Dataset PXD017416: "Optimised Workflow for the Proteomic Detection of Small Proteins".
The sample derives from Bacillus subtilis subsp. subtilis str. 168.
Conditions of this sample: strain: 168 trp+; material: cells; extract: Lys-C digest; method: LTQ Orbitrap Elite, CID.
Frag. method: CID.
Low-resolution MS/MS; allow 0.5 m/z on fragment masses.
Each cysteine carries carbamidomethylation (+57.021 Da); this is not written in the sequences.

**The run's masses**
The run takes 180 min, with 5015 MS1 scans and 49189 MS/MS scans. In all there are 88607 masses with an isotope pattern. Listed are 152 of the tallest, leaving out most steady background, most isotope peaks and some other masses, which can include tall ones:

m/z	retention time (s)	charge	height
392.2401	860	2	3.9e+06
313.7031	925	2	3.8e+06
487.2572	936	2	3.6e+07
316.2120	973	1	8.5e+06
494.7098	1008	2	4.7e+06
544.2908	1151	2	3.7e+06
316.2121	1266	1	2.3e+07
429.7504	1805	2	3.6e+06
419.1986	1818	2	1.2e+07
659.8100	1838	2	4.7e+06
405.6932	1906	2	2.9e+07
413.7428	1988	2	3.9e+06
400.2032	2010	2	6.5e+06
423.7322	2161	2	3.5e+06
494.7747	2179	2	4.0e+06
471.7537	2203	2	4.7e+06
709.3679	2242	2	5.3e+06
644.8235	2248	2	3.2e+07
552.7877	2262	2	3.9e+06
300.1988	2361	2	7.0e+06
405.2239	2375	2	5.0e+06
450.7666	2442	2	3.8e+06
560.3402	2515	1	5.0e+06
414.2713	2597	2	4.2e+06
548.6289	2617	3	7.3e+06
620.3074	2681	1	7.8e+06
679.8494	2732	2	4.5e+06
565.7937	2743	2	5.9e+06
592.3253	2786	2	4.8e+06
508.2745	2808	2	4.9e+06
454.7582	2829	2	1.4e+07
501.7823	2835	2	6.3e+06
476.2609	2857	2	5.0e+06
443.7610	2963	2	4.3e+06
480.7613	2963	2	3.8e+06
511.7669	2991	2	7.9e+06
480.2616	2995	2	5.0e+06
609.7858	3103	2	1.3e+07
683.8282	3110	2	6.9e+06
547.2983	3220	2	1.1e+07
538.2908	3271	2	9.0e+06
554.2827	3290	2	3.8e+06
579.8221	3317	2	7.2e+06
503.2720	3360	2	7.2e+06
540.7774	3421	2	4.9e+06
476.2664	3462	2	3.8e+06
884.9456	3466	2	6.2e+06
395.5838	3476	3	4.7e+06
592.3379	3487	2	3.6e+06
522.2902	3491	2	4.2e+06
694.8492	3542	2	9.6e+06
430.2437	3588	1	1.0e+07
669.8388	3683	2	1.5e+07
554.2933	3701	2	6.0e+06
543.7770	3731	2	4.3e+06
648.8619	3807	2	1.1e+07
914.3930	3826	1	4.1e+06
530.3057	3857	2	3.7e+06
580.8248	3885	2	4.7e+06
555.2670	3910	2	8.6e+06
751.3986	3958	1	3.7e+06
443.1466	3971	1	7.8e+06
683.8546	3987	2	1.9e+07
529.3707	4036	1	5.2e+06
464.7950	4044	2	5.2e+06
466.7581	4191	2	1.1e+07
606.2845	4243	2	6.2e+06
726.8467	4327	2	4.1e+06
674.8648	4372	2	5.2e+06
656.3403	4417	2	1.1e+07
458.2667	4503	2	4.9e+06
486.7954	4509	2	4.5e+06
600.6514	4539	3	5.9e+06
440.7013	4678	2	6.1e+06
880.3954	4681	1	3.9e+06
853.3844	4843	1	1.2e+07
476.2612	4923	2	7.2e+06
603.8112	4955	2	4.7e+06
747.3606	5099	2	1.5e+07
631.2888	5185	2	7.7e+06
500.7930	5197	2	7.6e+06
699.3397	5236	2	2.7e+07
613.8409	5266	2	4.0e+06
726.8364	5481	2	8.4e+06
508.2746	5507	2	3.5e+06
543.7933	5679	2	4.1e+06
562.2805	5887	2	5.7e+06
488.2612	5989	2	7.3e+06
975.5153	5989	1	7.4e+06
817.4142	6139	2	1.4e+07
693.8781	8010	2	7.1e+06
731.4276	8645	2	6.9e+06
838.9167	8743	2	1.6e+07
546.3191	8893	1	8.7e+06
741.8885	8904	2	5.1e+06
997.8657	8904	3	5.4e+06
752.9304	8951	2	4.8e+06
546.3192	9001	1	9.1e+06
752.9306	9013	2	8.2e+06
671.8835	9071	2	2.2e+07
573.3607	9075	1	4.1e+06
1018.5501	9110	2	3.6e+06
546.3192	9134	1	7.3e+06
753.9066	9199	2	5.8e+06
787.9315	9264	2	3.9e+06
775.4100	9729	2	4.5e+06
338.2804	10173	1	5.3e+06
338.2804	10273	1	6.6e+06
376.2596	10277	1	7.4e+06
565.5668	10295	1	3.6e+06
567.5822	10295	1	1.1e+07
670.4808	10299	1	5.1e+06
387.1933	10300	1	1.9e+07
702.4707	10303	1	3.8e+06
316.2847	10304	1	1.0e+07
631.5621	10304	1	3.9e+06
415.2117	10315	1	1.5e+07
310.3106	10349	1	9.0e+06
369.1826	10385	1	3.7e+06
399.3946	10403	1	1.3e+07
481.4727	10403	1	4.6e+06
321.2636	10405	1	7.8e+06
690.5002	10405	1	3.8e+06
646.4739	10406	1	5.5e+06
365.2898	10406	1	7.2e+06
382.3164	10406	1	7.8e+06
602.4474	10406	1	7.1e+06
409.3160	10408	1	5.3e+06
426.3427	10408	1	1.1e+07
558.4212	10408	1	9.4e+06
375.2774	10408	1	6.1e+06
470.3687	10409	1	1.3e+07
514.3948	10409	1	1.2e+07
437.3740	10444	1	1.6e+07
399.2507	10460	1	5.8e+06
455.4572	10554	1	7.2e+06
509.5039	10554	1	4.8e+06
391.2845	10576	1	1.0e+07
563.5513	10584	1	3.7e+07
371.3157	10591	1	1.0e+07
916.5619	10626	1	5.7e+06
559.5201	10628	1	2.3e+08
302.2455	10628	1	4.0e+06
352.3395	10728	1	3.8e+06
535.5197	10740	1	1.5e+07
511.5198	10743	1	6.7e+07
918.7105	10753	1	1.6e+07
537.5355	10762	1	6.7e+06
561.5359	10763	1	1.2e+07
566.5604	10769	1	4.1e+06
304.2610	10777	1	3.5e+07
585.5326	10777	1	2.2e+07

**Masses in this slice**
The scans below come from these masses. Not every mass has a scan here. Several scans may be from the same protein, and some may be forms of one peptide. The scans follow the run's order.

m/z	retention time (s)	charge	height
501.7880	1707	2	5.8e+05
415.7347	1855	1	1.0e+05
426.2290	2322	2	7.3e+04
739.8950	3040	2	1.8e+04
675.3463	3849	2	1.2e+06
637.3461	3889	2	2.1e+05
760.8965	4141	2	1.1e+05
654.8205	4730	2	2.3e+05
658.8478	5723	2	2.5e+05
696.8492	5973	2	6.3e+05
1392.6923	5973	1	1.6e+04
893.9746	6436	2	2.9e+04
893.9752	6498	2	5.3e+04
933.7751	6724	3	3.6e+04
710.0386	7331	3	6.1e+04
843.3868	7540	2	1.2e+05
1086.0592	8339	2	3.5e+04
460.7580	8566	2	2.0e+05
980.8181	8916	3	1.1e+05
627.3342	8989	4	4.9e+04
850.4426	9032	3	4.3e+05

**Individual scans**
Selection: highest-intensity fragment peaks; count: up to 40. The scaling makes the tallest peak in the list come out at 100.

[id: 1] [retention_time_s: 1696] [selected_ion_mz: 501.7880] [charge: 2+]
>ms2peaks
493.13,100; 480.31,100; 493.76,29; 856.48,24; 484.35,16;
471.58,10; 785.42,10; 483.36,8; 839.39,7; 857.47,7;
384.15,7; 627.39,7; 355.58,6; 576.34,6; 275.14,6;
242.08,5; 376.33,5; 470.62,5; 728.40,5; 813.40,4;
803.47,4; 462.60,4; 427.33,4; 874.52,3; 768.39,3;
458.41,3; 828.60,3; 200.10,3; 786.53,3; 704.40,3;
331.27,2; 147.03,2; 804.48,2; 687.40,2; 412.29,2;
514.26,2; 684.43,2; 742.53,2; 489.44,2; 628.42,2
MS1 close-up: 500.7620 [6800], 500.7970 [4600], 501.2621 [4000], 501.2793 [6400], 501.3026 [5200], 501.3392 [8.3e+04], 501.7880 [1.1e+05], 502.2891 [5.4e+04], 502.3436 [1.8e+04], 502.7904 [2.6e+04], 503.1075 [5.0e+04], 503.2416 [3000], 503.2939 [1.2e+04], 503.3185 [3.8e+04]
Proposed peptides:
* (carb)-RVQSLTGAK (90%)
From: Malonate-semialdehyde dehydrogenase (iolA, P42412)
Matched peaks:
m/z 147.03: y1
m/z 275.14: y3
m/z 376.33: y4
m/z 427.33: b3
m/z 493.13: p-H2O++
m/z 493.76: p-NH3++
m/z 514.26: b4
m/z 576.34: y6
m/z 627.39: b5
m/z 628.42: b5 isotope
m/z 687.40: y7-NH3
m/z 704.40: y7
m/z 728.40: b6
m/z 768.39: b7-NH3
m/z 785.42: b7
m/z 803.47: y8
m/z 804.48: y8 isotope
m/z 839.39: b8-NH3
m/z 856.48: b8
m/z 857.47: b8 isotope

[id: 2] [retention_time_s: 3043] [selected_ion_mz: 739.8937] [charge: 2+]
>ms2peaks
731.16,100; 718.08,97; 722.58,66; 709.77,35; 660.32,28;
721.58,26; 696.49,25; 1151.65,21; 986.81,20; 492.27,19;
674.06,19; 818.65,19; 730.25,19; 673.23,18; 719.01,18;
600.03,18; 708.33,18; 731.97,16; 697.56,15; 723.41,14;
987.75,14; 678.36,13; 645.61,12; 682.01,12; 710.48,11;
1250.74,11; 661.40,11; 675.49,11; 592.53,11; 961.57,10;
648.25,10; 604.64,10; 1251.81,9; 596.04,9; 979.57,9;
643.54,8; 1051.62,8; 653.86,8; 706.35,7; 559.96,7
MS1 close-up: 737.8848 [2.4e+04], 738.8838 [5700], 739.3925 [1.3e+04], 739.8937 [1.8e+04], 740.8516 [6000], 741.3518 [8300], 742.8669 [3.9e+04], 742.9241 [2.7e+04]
Proposed peptides:
* KVVTARYPAPDFN with an M+1 precursor (99%)
From: Malonate-semialdehyde dehydrogenase (iolA, P42412)
Matched peaks:
m/z 492.27: y4
m/z 600.03: b11++
m/z 660.32: y6
m/z 661.40: y6 isotope
m/z 675.49: y12++
m/z 818.65: b7
m/z 961.57: y8-H2O
m/z 979.57: y8
m/z 986.81: b9
m/z 987.75: b9 isotope
m/z 1151.65: y10
m/z 1250.74: y11
m/z 1251.81: y11 isotope

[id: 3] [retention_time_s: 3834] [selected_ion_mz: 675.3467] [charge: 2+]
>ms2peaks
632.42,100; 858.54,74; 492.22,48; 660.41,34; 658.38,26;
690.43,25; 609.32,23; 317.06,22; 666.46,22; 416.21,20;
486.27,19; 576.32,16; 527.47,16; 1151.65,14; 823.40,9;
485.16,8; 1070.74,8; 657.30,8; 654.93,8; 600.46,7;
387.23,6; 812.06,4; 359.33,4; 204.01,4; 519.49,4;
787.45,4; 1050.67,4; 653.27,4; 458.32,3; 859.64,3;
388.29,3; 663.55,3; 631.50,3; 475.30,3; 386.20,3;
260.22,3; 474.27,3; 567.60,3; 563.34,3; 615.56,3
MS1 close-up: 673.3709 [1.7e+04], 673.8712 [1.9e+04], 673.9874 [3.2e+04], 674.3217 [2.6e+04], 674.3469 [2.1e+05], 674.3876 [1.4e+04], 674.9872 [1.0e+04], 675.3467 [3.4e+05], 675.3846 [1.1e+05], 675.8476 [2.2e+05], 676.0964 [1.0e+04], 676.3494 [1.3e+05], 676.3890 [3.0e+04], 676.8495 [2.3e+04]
Proposed peptides:
* VVTARYPAPDFN (99%)
From: Malonate-semialdehyde dehydrogenase (iolA, P42412)
Matched peaks:
m/z 474.27: y4-H2O
m/z 475.30: y4-NH3
m/z 492.22: y4
m/z 527.47: b5
m/z 563.34: y5
m/z 576.32: y10++
m/z 609.32: b11++
m/z 660.41: y6
m/z 666.46: p-H2O++
m/z 690.43: b6
m/z 787.45: b7
m/z 823.40: y7
m/z 858.54: b8
m/z 859.64: b8 isotope
m/z 1050.67: y9
m/z 1070.74: b10
m/z 1151.65: y10

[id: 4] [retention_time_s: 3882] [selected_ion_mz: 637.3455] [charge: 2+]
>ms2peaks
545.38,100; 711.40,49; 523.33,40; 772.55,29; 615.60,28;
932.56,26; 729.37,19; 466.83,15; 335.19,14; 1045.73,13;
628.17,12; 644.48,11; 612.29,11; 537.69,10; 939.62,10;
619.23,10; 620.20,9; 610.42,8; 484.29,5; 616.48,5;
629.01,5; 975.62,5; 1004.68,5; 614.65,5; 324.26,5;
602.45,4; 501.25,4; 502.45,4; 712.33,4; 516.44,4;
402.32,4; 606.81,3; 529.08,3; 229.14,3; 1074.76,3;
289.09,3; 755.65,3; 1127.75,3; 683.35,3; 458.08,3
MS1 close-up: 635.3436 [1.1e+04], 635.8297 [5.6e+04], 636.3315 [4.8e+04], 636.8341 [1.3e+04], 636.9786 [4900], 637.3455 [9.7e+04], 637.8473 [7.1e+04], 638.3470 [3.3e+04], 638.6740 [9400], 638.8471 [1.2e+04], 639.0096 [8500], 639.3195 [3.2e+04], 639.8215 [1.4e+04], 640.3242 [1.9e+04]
Proposed peptides:
* EVLCQVPISTK (99%)
From: Malonate-semialdehyde dehydrogenase (iolA, P42412)
Matched peaks:
m/z 229.14: b2
m/z 324.26: b3-H2O
m/z 335.19: y3
m/z 466.83: y8++
m/z 484.29: b4-H2O
m/z 523.33: y9++
m/z 545.38: y5
m/z 602.45: a5
m/z 612.29: b5-H2O
m/z 628.17: p-H2O++
m/z 644.48: y6
m/z 711.40: b6-H2O
m/z 729.37: b6
m/z 772.55: y7
m/z 932.56: y8
m/z 939.62: b8
m/z 1045.73: y9

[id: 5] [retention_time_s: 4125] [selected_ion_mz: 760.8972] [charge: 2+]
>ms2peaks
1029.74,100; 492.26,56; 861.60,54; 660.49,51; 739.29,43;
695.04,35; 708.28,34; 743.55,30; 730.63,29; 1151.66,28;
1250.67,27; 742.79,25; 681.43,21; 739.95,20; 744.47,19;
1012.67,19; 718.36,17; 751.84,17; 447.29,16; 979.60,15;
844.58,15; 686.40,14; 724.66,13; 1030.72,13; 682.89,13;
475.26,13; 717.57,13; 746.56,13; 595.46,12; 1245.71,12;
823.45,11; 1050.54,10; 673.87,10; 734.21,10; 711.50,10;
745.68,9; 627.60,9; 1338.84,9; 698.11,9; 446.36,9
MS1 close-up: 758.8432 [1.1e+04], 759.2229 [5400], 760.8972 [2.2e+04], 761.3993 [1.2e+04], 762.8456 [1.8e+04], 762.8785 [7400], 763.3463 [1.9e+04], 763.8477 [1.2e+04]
Proposed peptides:
* K(carb)VVTARYPAPDFN (45%)
* (carb)-KVVTARYPAPDFN (40%)
Localization is not certain.
From: Malonate-semialdehyde dehydrogenase (iolA, P42412)
Matched peaks (top candidate):
m/z 475.26: y4-NH3
m/z 492.26: y4
m/z 660.49: y6
m/z 681.43: b6-NH3
m/z 695.04: b12++
m/z 751.84: p-H2O++
m/z 823.45: y7
m/z 844.58: b7-NH3
m/z 861.60: b7
m/z 979.60: y8
m/z 1012.67: b9-NH3
m/z 1029.74: b9
m/z 1030.72: b9 isotope
m/z 1050.54: y9
m/z 1151.66: y10
m/z 1250.67: y11

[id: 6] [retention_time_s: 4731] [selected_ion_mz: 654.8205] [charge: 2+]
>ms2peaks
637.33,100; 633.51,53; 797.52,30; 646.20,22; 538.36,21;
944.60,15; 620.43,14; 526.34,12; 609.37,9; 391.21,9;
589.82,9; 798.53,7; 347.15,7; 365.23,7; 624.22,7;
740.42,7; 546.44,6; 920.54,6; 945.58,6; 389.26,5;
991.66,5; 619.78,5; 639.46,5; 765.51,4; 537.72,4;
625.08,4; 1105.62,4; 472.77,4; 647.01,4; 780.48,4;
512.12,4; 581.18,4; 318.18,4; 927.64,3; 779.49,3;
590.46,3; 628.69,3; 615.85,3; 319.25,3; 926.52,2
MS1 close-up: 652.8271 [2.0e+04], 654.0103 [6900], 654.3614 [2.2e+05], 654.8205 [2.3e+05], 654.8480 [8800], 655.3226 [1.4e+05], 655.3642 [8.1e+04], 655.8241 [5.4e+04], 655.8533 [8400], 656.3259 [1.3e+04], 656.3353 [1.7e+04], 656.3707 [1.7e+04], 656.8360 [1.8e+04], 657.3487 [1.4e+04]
Proposed peptides:
* (carb)-SSFFGTLHANGK (85%)
From: Malonate-semialdehyde dehydrogenase (iolA, P42412)
Matched peaks:
m/z 318.18: y3
m/z 347.15: b3-H2O
m/z 365.23: b3
m/z 389.26: y4
m/z 526.34: y5
m/z 546.44: y10++
m/z 589.82: y11++
m/z 639.46: y6
m/z 646.20: p-H2O++
m/z 740.42: y7
m/z 765.51: b7-H2O
m/z 779.49: y8-H2O
m/z 780.48: y8-NH3
m/z 797.52: y8
m/z 798.53: y8 isotope
m/z 920.54: b8
m/z 926.52: y9-H2O
m/z 927.64: y9-NH3
m/z 944.60: y9
m/z 945.58: y9 isotope
m/z 991.66: b9
m/z 1105.62: b10

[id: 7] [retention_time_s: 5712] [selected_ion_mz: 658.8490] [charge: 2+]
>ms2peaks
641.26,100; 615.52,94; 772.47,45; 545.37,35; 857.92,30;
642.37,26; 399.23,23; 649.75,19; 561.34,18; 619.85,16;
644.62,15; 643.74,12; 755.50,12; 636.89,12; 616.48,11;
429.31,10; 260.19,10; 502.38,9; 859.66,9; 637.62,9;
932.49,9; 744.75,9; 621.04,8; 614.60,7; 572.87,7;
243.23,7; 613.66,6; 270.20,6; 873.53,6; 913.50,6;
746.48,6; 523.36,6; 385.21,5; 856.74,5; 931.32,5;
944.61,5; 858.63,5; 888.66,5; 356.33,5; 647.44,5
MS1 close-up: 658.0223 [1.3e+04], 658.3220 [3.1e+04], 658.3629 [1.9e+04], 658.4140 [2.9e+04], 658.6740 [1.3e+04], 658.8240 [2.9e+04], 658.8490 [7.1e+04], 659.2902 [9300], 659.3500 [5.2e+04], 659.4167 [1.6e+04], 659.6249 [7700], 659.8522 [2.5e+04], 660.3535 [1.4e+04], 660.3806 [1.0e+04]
Relative to scan 4, the neutral mass is about 43.01 Da heavier. Recurring here: that scan's y6, y7, y8 and y9++.
Proposed peptides:
* (carb)-EVLCQVPISTK (85%)
From: Malonate-semialdehyde dehydrogenase (iolA, P42412)
Matched peaks:
m/z 385.21: b3
m/z 523.36: y9++
m/z 545.37: y5 or b4
m/z 572.87: y10++
m/z 644.62: y6
m/z 649.75: p-H2O++
m/z 755.50: y7-NH3 or b6-NH3
m/z 772.47: y7
m/z 932.49: y8

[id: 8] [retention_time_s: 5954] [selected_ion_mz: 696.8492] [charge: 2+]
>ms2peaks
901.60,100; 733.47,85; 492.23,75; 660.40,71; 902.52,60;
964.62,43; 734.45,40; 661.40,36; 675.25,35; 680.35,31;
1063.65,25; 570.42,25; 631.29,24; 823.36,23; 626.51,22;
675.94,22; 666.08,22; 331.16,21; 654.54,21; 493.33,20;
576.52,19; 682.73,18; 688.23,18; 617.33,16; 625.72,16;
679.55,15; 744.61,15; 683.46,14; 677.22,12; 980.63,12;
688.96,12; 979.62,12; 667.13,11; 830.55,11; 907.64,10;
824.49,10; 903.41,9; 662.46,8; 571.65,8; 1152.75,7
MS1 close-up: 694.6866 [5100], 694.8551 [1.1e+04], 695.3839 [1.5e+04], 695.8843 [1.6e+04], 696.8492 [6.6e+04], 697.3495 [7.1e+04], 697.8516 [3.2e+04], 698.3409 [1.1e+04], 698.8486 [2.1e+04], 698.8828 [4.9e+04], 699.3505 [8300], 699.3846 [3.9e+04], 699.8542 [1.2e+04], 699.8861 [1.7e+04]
Against scan 3, this peptide measures about 43.00 Da heavier. Recurring here: scan 3's y4, y6, y7 and y10++. Moved by the same mass: scan 3's b5 to 570.42, b6 to 733.47, b7 to 830.55, b8 to 901.60.
Proposed peptides:
* (carb)-VVTARYPAPDFN (90%)
From: Malonate-semialdehyde dehydrogenase (iolA, P42412)
Matched peaks:
m/z 492.23: y4
m/z 493.33: y4 isotope
m/z 570.42: b5
m/z 576.52: y10++
m/z 660.40: y6
m/z 661.40: y6 isotope
m/z 688.23: p-H2O++
m/z 733.47: b6
m/z 734.45: b6 isotope
m/z 823.36: y7
m/z 824.49: y7 isotope
m/z 830.55: b7
m/z 901.60: b8
m/z 902.52: b8 isotope
m/z 979.62: y8
m/z 980.63: b9-H2O

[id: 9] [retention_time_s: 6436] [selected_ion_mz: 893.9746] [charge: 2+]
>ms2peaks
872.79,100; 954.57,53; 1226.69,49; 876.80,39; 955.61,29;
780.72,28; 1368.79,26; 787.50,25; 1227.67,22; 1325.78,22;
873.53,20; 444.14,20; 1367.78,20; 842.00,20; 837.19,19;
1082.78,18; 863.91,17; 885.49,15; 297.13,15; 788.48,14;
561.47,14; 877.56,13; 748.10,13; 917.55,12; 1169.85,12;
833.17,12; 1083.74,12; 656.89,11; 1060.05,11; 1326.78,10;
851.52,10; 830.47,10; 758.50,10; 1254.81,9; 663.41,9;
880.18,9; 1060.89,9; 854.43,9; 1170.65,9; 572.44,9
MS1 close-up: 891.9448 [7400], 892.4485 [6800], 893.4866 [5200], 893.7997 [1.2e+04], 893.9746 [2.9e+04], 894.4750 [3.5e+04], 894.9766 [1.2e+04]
Proposed peptides:
* (carb)-AISFVGSKPVGEYVYK (80%)
From: Malonate-semialdehyde dehydrogenase (iolA, P42412), if the peptide is right
Matched peaks:
m/z 297.13: b3-H2O
m/z 444.14: b4-H2O
m/z 561.47: b5
m/z 572.44: y4
m/z 663.41: y12++
m/z 758.50: y6
m/z 780.72: y14++
m/z 837.19: y15++
m/z 954.57: y8
m/z 955.61: y8 isotope
m/z 1082.78: y9
m/z 1083.74: y9 isotope
m/z 1169.85: y10
m/z 1170.65: y10 isotope
m/z 1226.69: y11
m/z 1227.67: y11 isotope
m/z 1325.78: y12
m/z 1326.78: y12 isotope

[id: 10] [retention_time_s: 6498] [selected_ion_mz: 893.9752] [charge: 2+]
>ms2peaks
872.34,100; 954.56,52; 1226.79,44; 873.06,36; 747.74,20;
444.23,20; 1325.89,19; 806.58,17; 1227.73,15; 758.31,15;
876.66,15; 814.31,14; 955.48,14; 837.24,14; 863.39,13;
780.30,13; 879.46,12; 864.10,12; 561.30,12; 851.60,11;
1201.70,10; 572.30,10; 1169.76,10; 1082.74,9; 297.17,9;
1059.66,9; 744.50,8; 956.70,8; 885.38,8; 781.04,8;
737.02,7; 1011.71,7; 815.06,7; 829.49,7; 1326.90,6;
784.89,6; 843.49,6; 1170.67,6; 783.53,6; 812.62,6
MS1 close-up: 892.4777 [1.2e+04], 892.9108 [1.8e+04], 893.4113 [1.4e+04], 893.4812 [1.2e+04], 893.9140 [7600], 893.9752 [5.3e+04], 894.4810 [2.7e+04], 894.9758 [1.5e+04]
Proposed peptides:
* (carb)-AISFVGSKPVGEYVYK (85%)
From: Malonate-semialdehyde dehydrogenase (iolA, P42412)
Matched peaks:
m/z 297.17: b3-H2O
m/z 444.23: b4-H2O
m/z 561.30: b5
m/z 572.30: y4
m/z 737.02: y13++
m/z 758.31: y6
m/z 837.24: y15++
m/z 885.38: p-H2O++
m/z 954.56: y8
m/z 955.48: y8 isotope
m/z 1011.71: b10-H2O
m/z 1082.74: y9
m/z 1169.76: y10
m/z 1170.67: y10 isotope
m/z 1226.79: y11
m/z 1227.73: y11 isotope
m/z 1325.89: y12
m/z 1326.90: y12 isotope

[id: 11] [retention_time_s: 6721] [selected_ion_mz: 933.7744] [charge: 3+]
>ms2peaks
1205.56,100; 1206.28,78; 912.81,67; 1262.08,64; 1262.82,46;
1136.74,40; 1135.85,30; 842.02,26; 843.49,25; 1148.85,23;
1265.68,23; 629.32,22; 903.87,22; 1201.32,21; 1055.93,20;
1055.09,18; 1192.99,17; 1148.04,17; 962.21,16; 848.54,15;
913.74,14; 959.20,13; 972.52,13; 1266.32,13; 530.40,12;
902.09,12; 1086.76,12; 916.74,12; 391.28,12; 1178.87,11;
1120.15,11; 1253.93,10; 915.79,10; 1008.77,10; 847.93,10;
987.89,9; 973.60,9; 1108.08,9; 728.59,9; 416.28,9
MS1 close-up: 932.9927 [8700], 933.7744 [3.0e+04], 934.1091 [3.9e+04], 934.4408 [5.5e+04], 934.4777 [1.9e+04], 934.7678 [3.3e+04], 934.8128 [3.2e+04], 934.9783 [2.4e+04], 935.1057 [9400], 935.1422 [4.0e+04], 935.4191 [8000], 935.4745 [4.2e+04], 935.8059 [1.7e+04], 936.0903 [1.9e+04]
Proposed peptides:
* NYINGEWVESKTDQYEDVVNPATK (99%)
From: Malonate-semialdehyde dehydrogenase (iolA, P42412)
Matched peaks:
m/z 391.28: b3
m/z 416.28: y4
m/z 530.40: y5
m/z 629.32: y6
m/z 728.59: y7
m/z 843.49: y8
m/z 847.93: y15++
m/z 912.81: y16++
m/z 962.21: y17++
m/z 972.52: y9
m/z 973.60: y9 isotope
m/z 1055.09: y18++
m/z 1135.85: b19++ or y10
m/z 1148.04: y20++
m/z 1192.99: b20++
m/z 1205.56: y21++
m/z 1262.08: y22++

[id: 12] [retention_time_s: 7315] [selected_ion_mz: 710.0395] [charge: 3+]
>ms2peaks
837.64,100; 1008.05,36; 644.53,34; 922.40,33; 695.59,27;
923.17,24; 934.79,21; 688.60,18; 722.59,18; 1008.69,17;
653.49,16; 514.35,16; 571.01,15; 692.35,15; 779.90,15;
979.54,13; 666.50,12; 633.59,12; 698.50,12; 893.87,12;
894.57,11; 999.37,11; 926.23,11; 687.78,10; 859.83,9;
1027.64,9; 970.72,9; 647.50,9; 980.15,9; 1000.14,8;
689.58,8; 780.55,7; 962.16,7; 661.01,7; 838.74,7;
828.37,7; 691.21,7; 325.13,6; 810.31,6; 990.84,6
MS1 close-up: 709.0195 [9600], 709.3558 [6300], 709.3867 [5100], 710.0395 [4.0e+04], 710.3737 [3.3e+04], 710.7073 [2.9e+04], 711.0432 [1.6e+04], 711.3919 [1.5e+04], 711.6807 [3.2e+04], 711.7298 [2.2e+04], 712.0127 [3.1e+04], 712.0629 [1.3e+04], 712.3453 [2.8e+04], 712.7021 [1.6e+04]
Proposed peptides:
* IGNGLDDGVFLGPVIREDNK (99%)
From: Malonate-semialdehyde dehydrogenase (iolA, P42412)
Matched peaks:
m/z 325.13: b4-NH3
m/z 514.35: y9++ or y14-H2O+++
m/z 571.01: y10++ or b12-H2O++
m/z 644.53: y11++
m/z 653.49: y18+++
m/z 722.59: y13++
m/z 779.90: y14++
m/z 828.37: y15-H2O++
m/z 837.64: y15++
m/z 893.87: y16++
m/z 922.40: y17++
m/z 934.79: b18++
m/z 970.72: y8 or y18-H2O++
m/z 979.54: y18++
m/z 1008.05: y19++
m/z 1027.64: y9

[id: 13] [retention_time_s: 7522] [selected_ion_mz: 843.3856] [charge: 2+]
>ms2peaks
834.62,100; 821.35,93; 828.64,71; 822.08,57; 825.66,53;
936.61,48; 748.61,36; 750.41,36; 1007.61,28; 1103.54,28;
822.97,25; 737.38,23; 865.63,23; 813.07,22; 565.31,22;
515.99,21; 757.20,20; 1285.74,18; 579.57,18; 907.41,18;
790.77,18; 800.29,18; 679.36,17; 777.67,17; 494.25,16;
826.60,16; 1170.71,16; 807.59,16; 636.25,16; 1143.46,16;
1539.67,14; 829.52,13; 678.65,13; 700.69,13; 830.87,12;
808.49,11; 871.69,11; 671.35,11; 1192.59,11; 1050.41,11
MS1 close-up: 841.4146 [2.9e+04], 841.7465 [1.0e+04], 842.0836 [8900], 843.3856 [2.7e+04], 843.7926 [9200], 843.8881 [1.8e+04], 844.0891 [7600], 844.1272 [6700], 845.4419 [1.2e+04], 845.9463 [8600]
Proposed peptides:
* (carb)-EDIDYAAQTAAEAFK (90%)
From: Malonate-semialdehyde dehydrogenase (iolA, P42412)
Matched peaks:
m/z 494.25: y4
m/z 565.31: y5
m/z 636.25: y6
m/z 679.36: b5
m/z 737.38: y7
m/z 748.61: y14-H2O++
m/z 750.41: b6
m/z 821.35: b7
m/z 834.62: p-H2O++
m/z 865.63: y8
m/z 936.61: y9
m/z 1007.61: y10
m/z 1050.41: b9
m/z 1103.54: b10-H2O
m/z 1170.71: y11
m/z 1192.59: b11
m/z 1285.74: y12
m/z 1539.67: b14

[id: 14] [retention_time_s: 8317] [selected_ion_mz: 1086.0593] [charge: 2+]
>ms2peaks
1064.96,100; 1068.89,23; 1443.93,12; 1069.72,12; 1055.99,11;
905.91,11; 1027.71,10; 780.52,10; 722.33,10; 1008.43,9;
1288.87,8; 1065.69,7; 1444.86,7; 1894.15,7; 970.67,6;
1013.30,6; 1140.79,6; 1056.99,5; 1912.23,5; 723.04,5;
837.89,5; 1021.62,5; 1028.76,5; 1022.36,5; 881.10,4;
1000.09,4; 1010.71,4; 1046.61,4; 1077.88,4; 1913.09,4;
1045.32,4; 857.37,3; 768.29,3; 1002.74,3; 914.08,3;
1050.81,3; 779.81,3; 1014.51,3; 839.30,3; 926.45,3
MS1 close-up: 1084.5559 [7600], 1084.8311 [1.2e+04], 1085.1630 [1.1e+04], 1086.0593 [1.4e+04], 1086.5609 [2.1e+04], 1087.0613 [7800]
Proposed peptides:
* (carb)-IGNGLDDGVFLGPVIREDNK (35%)
From: Malonate-semialdehyde dehydrogenase (iolA, P42412), if the peptide is right
Matched peaks:
m/z 722.33: y13++
m/z 768.29: b8-NH3
m/z 970.67: y8
m/z 1008.43: y19++
m/z 1010.71: y9-NH3
m/z 1027.71: y9
m/z 1028.76: y9 isotope
m/z 1140.79: y10
m/z 1443.93: y13
m/z 1444.86: y13 isotope
m/z 1894.15: b18-NH3

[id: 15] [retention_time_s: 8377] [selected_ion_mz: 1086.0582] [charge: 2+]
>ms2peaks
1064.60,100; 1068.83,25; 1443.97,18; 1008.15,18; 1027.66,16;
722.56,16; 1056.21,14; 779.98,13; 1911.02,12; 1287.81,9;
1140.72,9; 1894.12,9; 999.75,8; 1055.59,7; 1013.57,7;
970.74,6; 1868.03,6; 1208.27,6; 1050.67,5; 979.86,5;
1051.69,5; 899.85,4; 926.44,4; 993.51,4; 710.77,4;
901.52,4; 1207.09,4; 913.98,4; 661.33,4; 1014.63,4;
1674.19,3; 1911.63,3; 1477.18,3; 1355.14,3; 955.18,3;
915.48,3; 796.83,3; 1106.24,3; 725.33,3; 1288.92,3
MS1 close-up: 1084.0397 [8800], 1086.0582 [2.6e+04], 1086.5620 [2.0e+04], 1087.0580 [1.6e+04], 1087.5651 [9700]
Against scan 12, the neutral mass is about 43.01 Da heavier. Recurring here: that scan's y9, y13++, y14++, y18++ and y19++.
Proposed peptides:
* (carb)-IGNGLDDGVFLGPVIREDNK (85%)
From: Malonate-semialdehyde dehydrogenase (iolA, P42412)
Matched peaks:
m/z 661.33: y5
m/z 722.56: y13++
m/z 779.98: y14++
m/z 979.86: y18++
m/z 1008.15: y19++
m/z 1013.57: b10-H2O
m/z 1027.66: y9
m/z 1140.72: y10
m/z 1287.81: y11
m/z 1288.92: y11 isotope
m/z 1443.97: y13
m/z 1894.12: b18-NH3
m/z 1911.02: b18

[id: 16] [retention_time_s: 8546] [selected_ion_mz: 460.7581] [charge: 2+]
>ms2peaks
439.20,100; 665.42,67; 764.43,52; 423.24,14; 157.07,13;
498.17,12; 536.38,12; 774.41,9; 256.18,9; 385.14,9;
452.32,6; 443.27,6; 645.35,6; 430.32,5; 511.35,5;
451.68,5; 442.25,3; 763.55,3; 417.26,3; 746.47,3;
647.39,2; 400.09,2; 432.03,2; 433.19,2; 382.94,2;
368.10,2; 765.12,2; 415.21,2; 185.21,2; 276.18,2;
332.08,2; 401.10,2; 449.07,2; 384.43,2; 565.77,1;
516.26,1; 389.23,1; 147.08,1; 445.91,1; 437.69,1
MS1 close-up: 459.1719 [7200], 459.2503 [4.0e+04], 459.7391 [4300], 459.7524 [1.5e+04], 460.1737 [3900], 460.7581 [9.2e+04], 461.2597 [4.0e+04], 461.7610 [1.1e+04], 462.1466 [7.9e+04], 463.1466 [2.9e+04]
Proposed peptides:
* (carb)-LVELFEK (85%)
From: Malonate-semialdehyde dehydrogenase (iolA, P42412)
Matched peaks:
m/z 147.08: y1
m/z 157.07: b1
m/z 256.18: b2
m/z 276.18: y2
m/z 382.94: y6++
m/z 385.14: b3
m/z 423.24: y3
m/z 451.68: p-H2O++
m/z 498.17: b4
m/z 536.38: y4
m/z 645.35: b5
m/z 647.39: y5-H2O
m/z 665.42: y5
m/z 764.43: y6
m/z 774.41: b6

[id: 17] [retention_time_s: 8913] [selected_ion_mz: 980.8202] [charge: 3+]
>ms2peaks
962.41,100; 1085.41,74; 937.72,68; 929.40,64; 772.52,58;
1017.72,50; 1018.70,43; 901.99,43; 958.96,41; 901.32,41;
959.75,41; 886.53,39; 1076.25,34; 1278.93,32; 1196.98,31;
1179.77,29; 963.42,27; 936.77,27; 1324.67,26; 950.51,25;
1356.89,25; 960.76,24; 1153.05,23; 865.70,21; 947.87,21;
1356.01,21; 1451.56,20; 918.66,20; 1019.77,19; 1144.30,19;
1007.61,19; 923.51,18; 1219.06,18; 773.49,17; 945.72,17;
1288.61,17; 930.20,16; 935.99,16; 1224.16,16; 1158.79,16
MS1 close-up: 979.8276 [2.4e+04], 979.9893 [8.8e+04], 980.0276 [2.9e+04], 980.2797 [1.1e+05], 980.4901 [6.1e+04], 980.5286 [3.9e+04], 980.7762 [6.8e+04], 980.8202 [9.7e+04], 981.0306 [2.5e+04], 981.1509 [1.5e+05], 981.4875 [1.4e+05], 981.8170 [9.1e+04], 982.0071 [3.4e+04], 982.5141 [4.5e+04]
Proposed peptides:
* (carb)-EVLCQVPISTKEDIDYAAQTAAEAFK (35%)
From: Malonate-semialdehyde dehydrogenase (iolA, P42412), if the peptide is right
Matched peaks:
m/z 772.52: b6
m/z 773.49: b6 isotope
m/z 865.70: y8
m/z 918.66: y9-H2O
m/z 936.77: y9 or y17++
m/z 1007.61: y10
m/z 1085.41: y20++
m/z 1144.30: b20-H2O++
m/z 1179.77: b21-H2O++
m/z 1224.16: b22++
m/z 1278.93: y23++
m/z 1288.61: b23++

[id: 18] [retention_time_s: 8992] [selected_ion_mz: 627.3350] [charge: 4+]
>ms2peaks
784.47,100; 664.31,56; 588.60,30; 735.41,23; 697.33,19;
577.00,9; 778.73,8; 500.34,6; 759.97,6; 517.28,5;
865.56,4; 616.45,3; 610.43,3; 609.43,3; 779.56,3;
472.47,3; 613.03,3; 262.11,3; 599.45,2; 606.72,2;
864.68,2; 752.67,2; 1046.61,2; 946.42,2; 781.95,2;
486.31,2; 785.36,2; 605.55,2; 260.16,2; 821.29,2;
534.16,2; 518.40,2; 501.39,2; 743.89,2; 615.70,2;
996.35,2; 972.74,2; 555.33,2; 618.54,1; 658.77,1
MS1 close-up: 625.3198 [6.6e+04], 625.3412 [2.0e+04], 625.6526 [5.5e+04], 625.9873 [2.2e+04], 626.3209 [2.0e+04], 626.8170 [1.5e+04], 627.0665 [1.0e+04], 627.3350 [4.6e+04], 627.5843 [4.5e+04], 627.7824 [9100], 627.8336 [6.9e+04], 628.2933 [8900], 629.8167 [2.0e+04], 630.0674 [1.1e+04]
Proposed peptides:
* GVFNVVYGAHDVVNGILEHPEIK (99%)
From: Malonate-semialdehyde dehydrogenase (iolA, P42412)
Matched peaks:
m/z 486.31: y4
m/z 500.34: b5-NH3
m/z 501.39: b5-NH3 isotope
m/z 517.28: b5
m/z 518.40: b5 isotope
m/z 577.00: y16+++
m/z 599.45: b6-NH3
m/z 616.45: b6
m/z 664.31: y18+++
m/z 697.33: y19+++
m/z 735.41: y6-NH3 or y20+++
m/z 752.67: y6
m/z 784.47: y21+++
m/z 864.68: y16++
m/z 865.56: y7
m/z 946.42: y17++

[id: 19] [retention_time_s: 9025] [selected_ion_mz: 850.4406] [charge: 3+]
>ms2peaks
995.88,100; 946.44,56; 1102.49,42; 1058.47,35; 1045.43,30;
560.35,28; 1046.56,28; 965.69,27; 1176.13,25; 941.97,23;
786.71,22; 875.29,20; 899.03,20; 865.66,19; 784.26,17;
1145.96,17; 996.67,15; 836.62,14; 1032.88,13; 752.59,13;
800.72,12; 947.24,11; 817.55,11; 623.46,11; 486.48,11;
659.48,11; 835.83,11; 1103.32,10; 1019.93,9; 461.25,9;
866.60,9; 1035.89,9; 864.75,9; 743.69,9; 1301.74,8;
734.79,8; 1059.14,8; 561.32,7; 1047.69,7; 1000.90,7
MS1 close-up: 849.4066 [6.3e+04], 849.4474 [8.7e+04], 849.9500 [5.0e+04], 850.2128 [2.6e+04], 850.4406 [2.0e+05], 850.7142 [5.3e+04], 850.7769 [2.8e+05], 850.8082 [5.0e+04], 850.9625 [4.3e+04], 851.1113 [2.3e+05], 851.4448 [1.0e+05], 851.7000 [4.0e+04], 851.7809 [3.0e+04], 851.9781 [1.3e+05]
Relative to scan 18, this peptide measures about 42.99 Da heavier. The peaks in common include scan 18's y4, y6, y7, y16++, y17++ and y21+++. Moved by the same mass: that scan's b5 to 560.35, b6 to 659.48.
Proposed peptides:
* (carb)-GVFNVVYGAHDVVNGILEHPEIK (85%)
From: Malonate-semialdehyde dehydrogenase (iolA, P42412)
Matched peaks:
m/z 461.25: b4
m/z 486.48: y4
m/z 560.35: b5
m/z 561.32: b5 isotope
m/z 623.46: y5
m/z 659.48: b6
m/z 752.59: y6
m/z 784.26: y21+++
m/z 786.71: b15++
m/z 800.72: y14++
m/z 817.55: y22+++
m/z 864.75: y16++
m/z 865.66: y7
m/z 866.60: y7 isotope
m/z 946.44: y17++
m/z 995.88: y18++
m/z 1032.88: b19++
m/z 1035.89: y9
m/z 1045.43: y19++
m/z 1102.49: y20++
m/z 1145.96: b21++
m/z 1301.74: b12

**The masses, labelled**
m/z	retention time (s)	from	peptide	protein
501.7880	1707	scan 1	(carb)-RVQSLTGAK	iolA
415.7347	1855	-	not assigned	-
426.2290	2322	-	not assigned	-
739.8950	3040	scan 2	KVVTARYPAPDFN with an M+1 precursor	iolA
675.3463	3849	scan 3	VVTARYPAPDFN	iolA
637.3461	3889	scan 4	EVLCQVPISTK	iolA
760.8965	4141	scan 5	K(carb)VVTARYPAPDFN (site uncertain)	iolA
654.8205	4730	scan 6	(carb)-SSFFGTLHANGK	iolA
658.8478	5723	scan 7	(carb)-EVLCQVPISTK	iolA
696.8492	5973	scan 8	(carb)-VVTARYPAPDFN	iolA
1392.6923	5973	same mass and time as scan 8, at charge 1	(carb)-VVTARYPAPDFN	iolA
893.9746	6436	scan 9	(carb)-AISFVGSKPVGEYVYK (uncertain)	iolA, if the peptide is right
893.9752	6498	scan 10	(carb)-AISFVGSKPVGEYVYK	iolA
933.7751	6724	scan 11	NYINGEWVESKTDQYEDVVNPATK	iolA
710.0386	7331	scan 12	IGNGLDDGVFLGPVIREDNK	iolA
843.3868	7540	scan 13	(carb)-EDIDYAAQTAAEAFK	iolA
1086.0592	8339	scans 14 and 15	(carb)-IGNGLDDGVFLGPVIREDNK	iolA
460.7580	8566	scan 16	(carb)-LVELFEK	iolA
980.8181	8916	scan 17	(carb)-EVLCQVPISTKEDIDYAAQTAAEAFK (only a guess)	iolA, if the peptide is right
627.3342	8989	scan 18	GVFNVVYGAHDVVNGILEHPEIK	iolA
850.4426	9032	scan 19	(carb)-GVFNVVYGAHDVVNGILEHPEIK	iolA

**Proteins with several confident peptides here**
- Scans 1, 2, 3, 4, 5, 6, 7, 8, 10, 11, 12, 13, 15, 16, 18 and 19: 11 peptides of Malonate-semialdehyde dehydrogenase (iolA, P42412). These scans cover residues 9-58, 188-194, 200-238, 246-254, 313-332, 454-465 and 475-487 of its 487 residues. Scans 9, 14 and 17 may belong here too.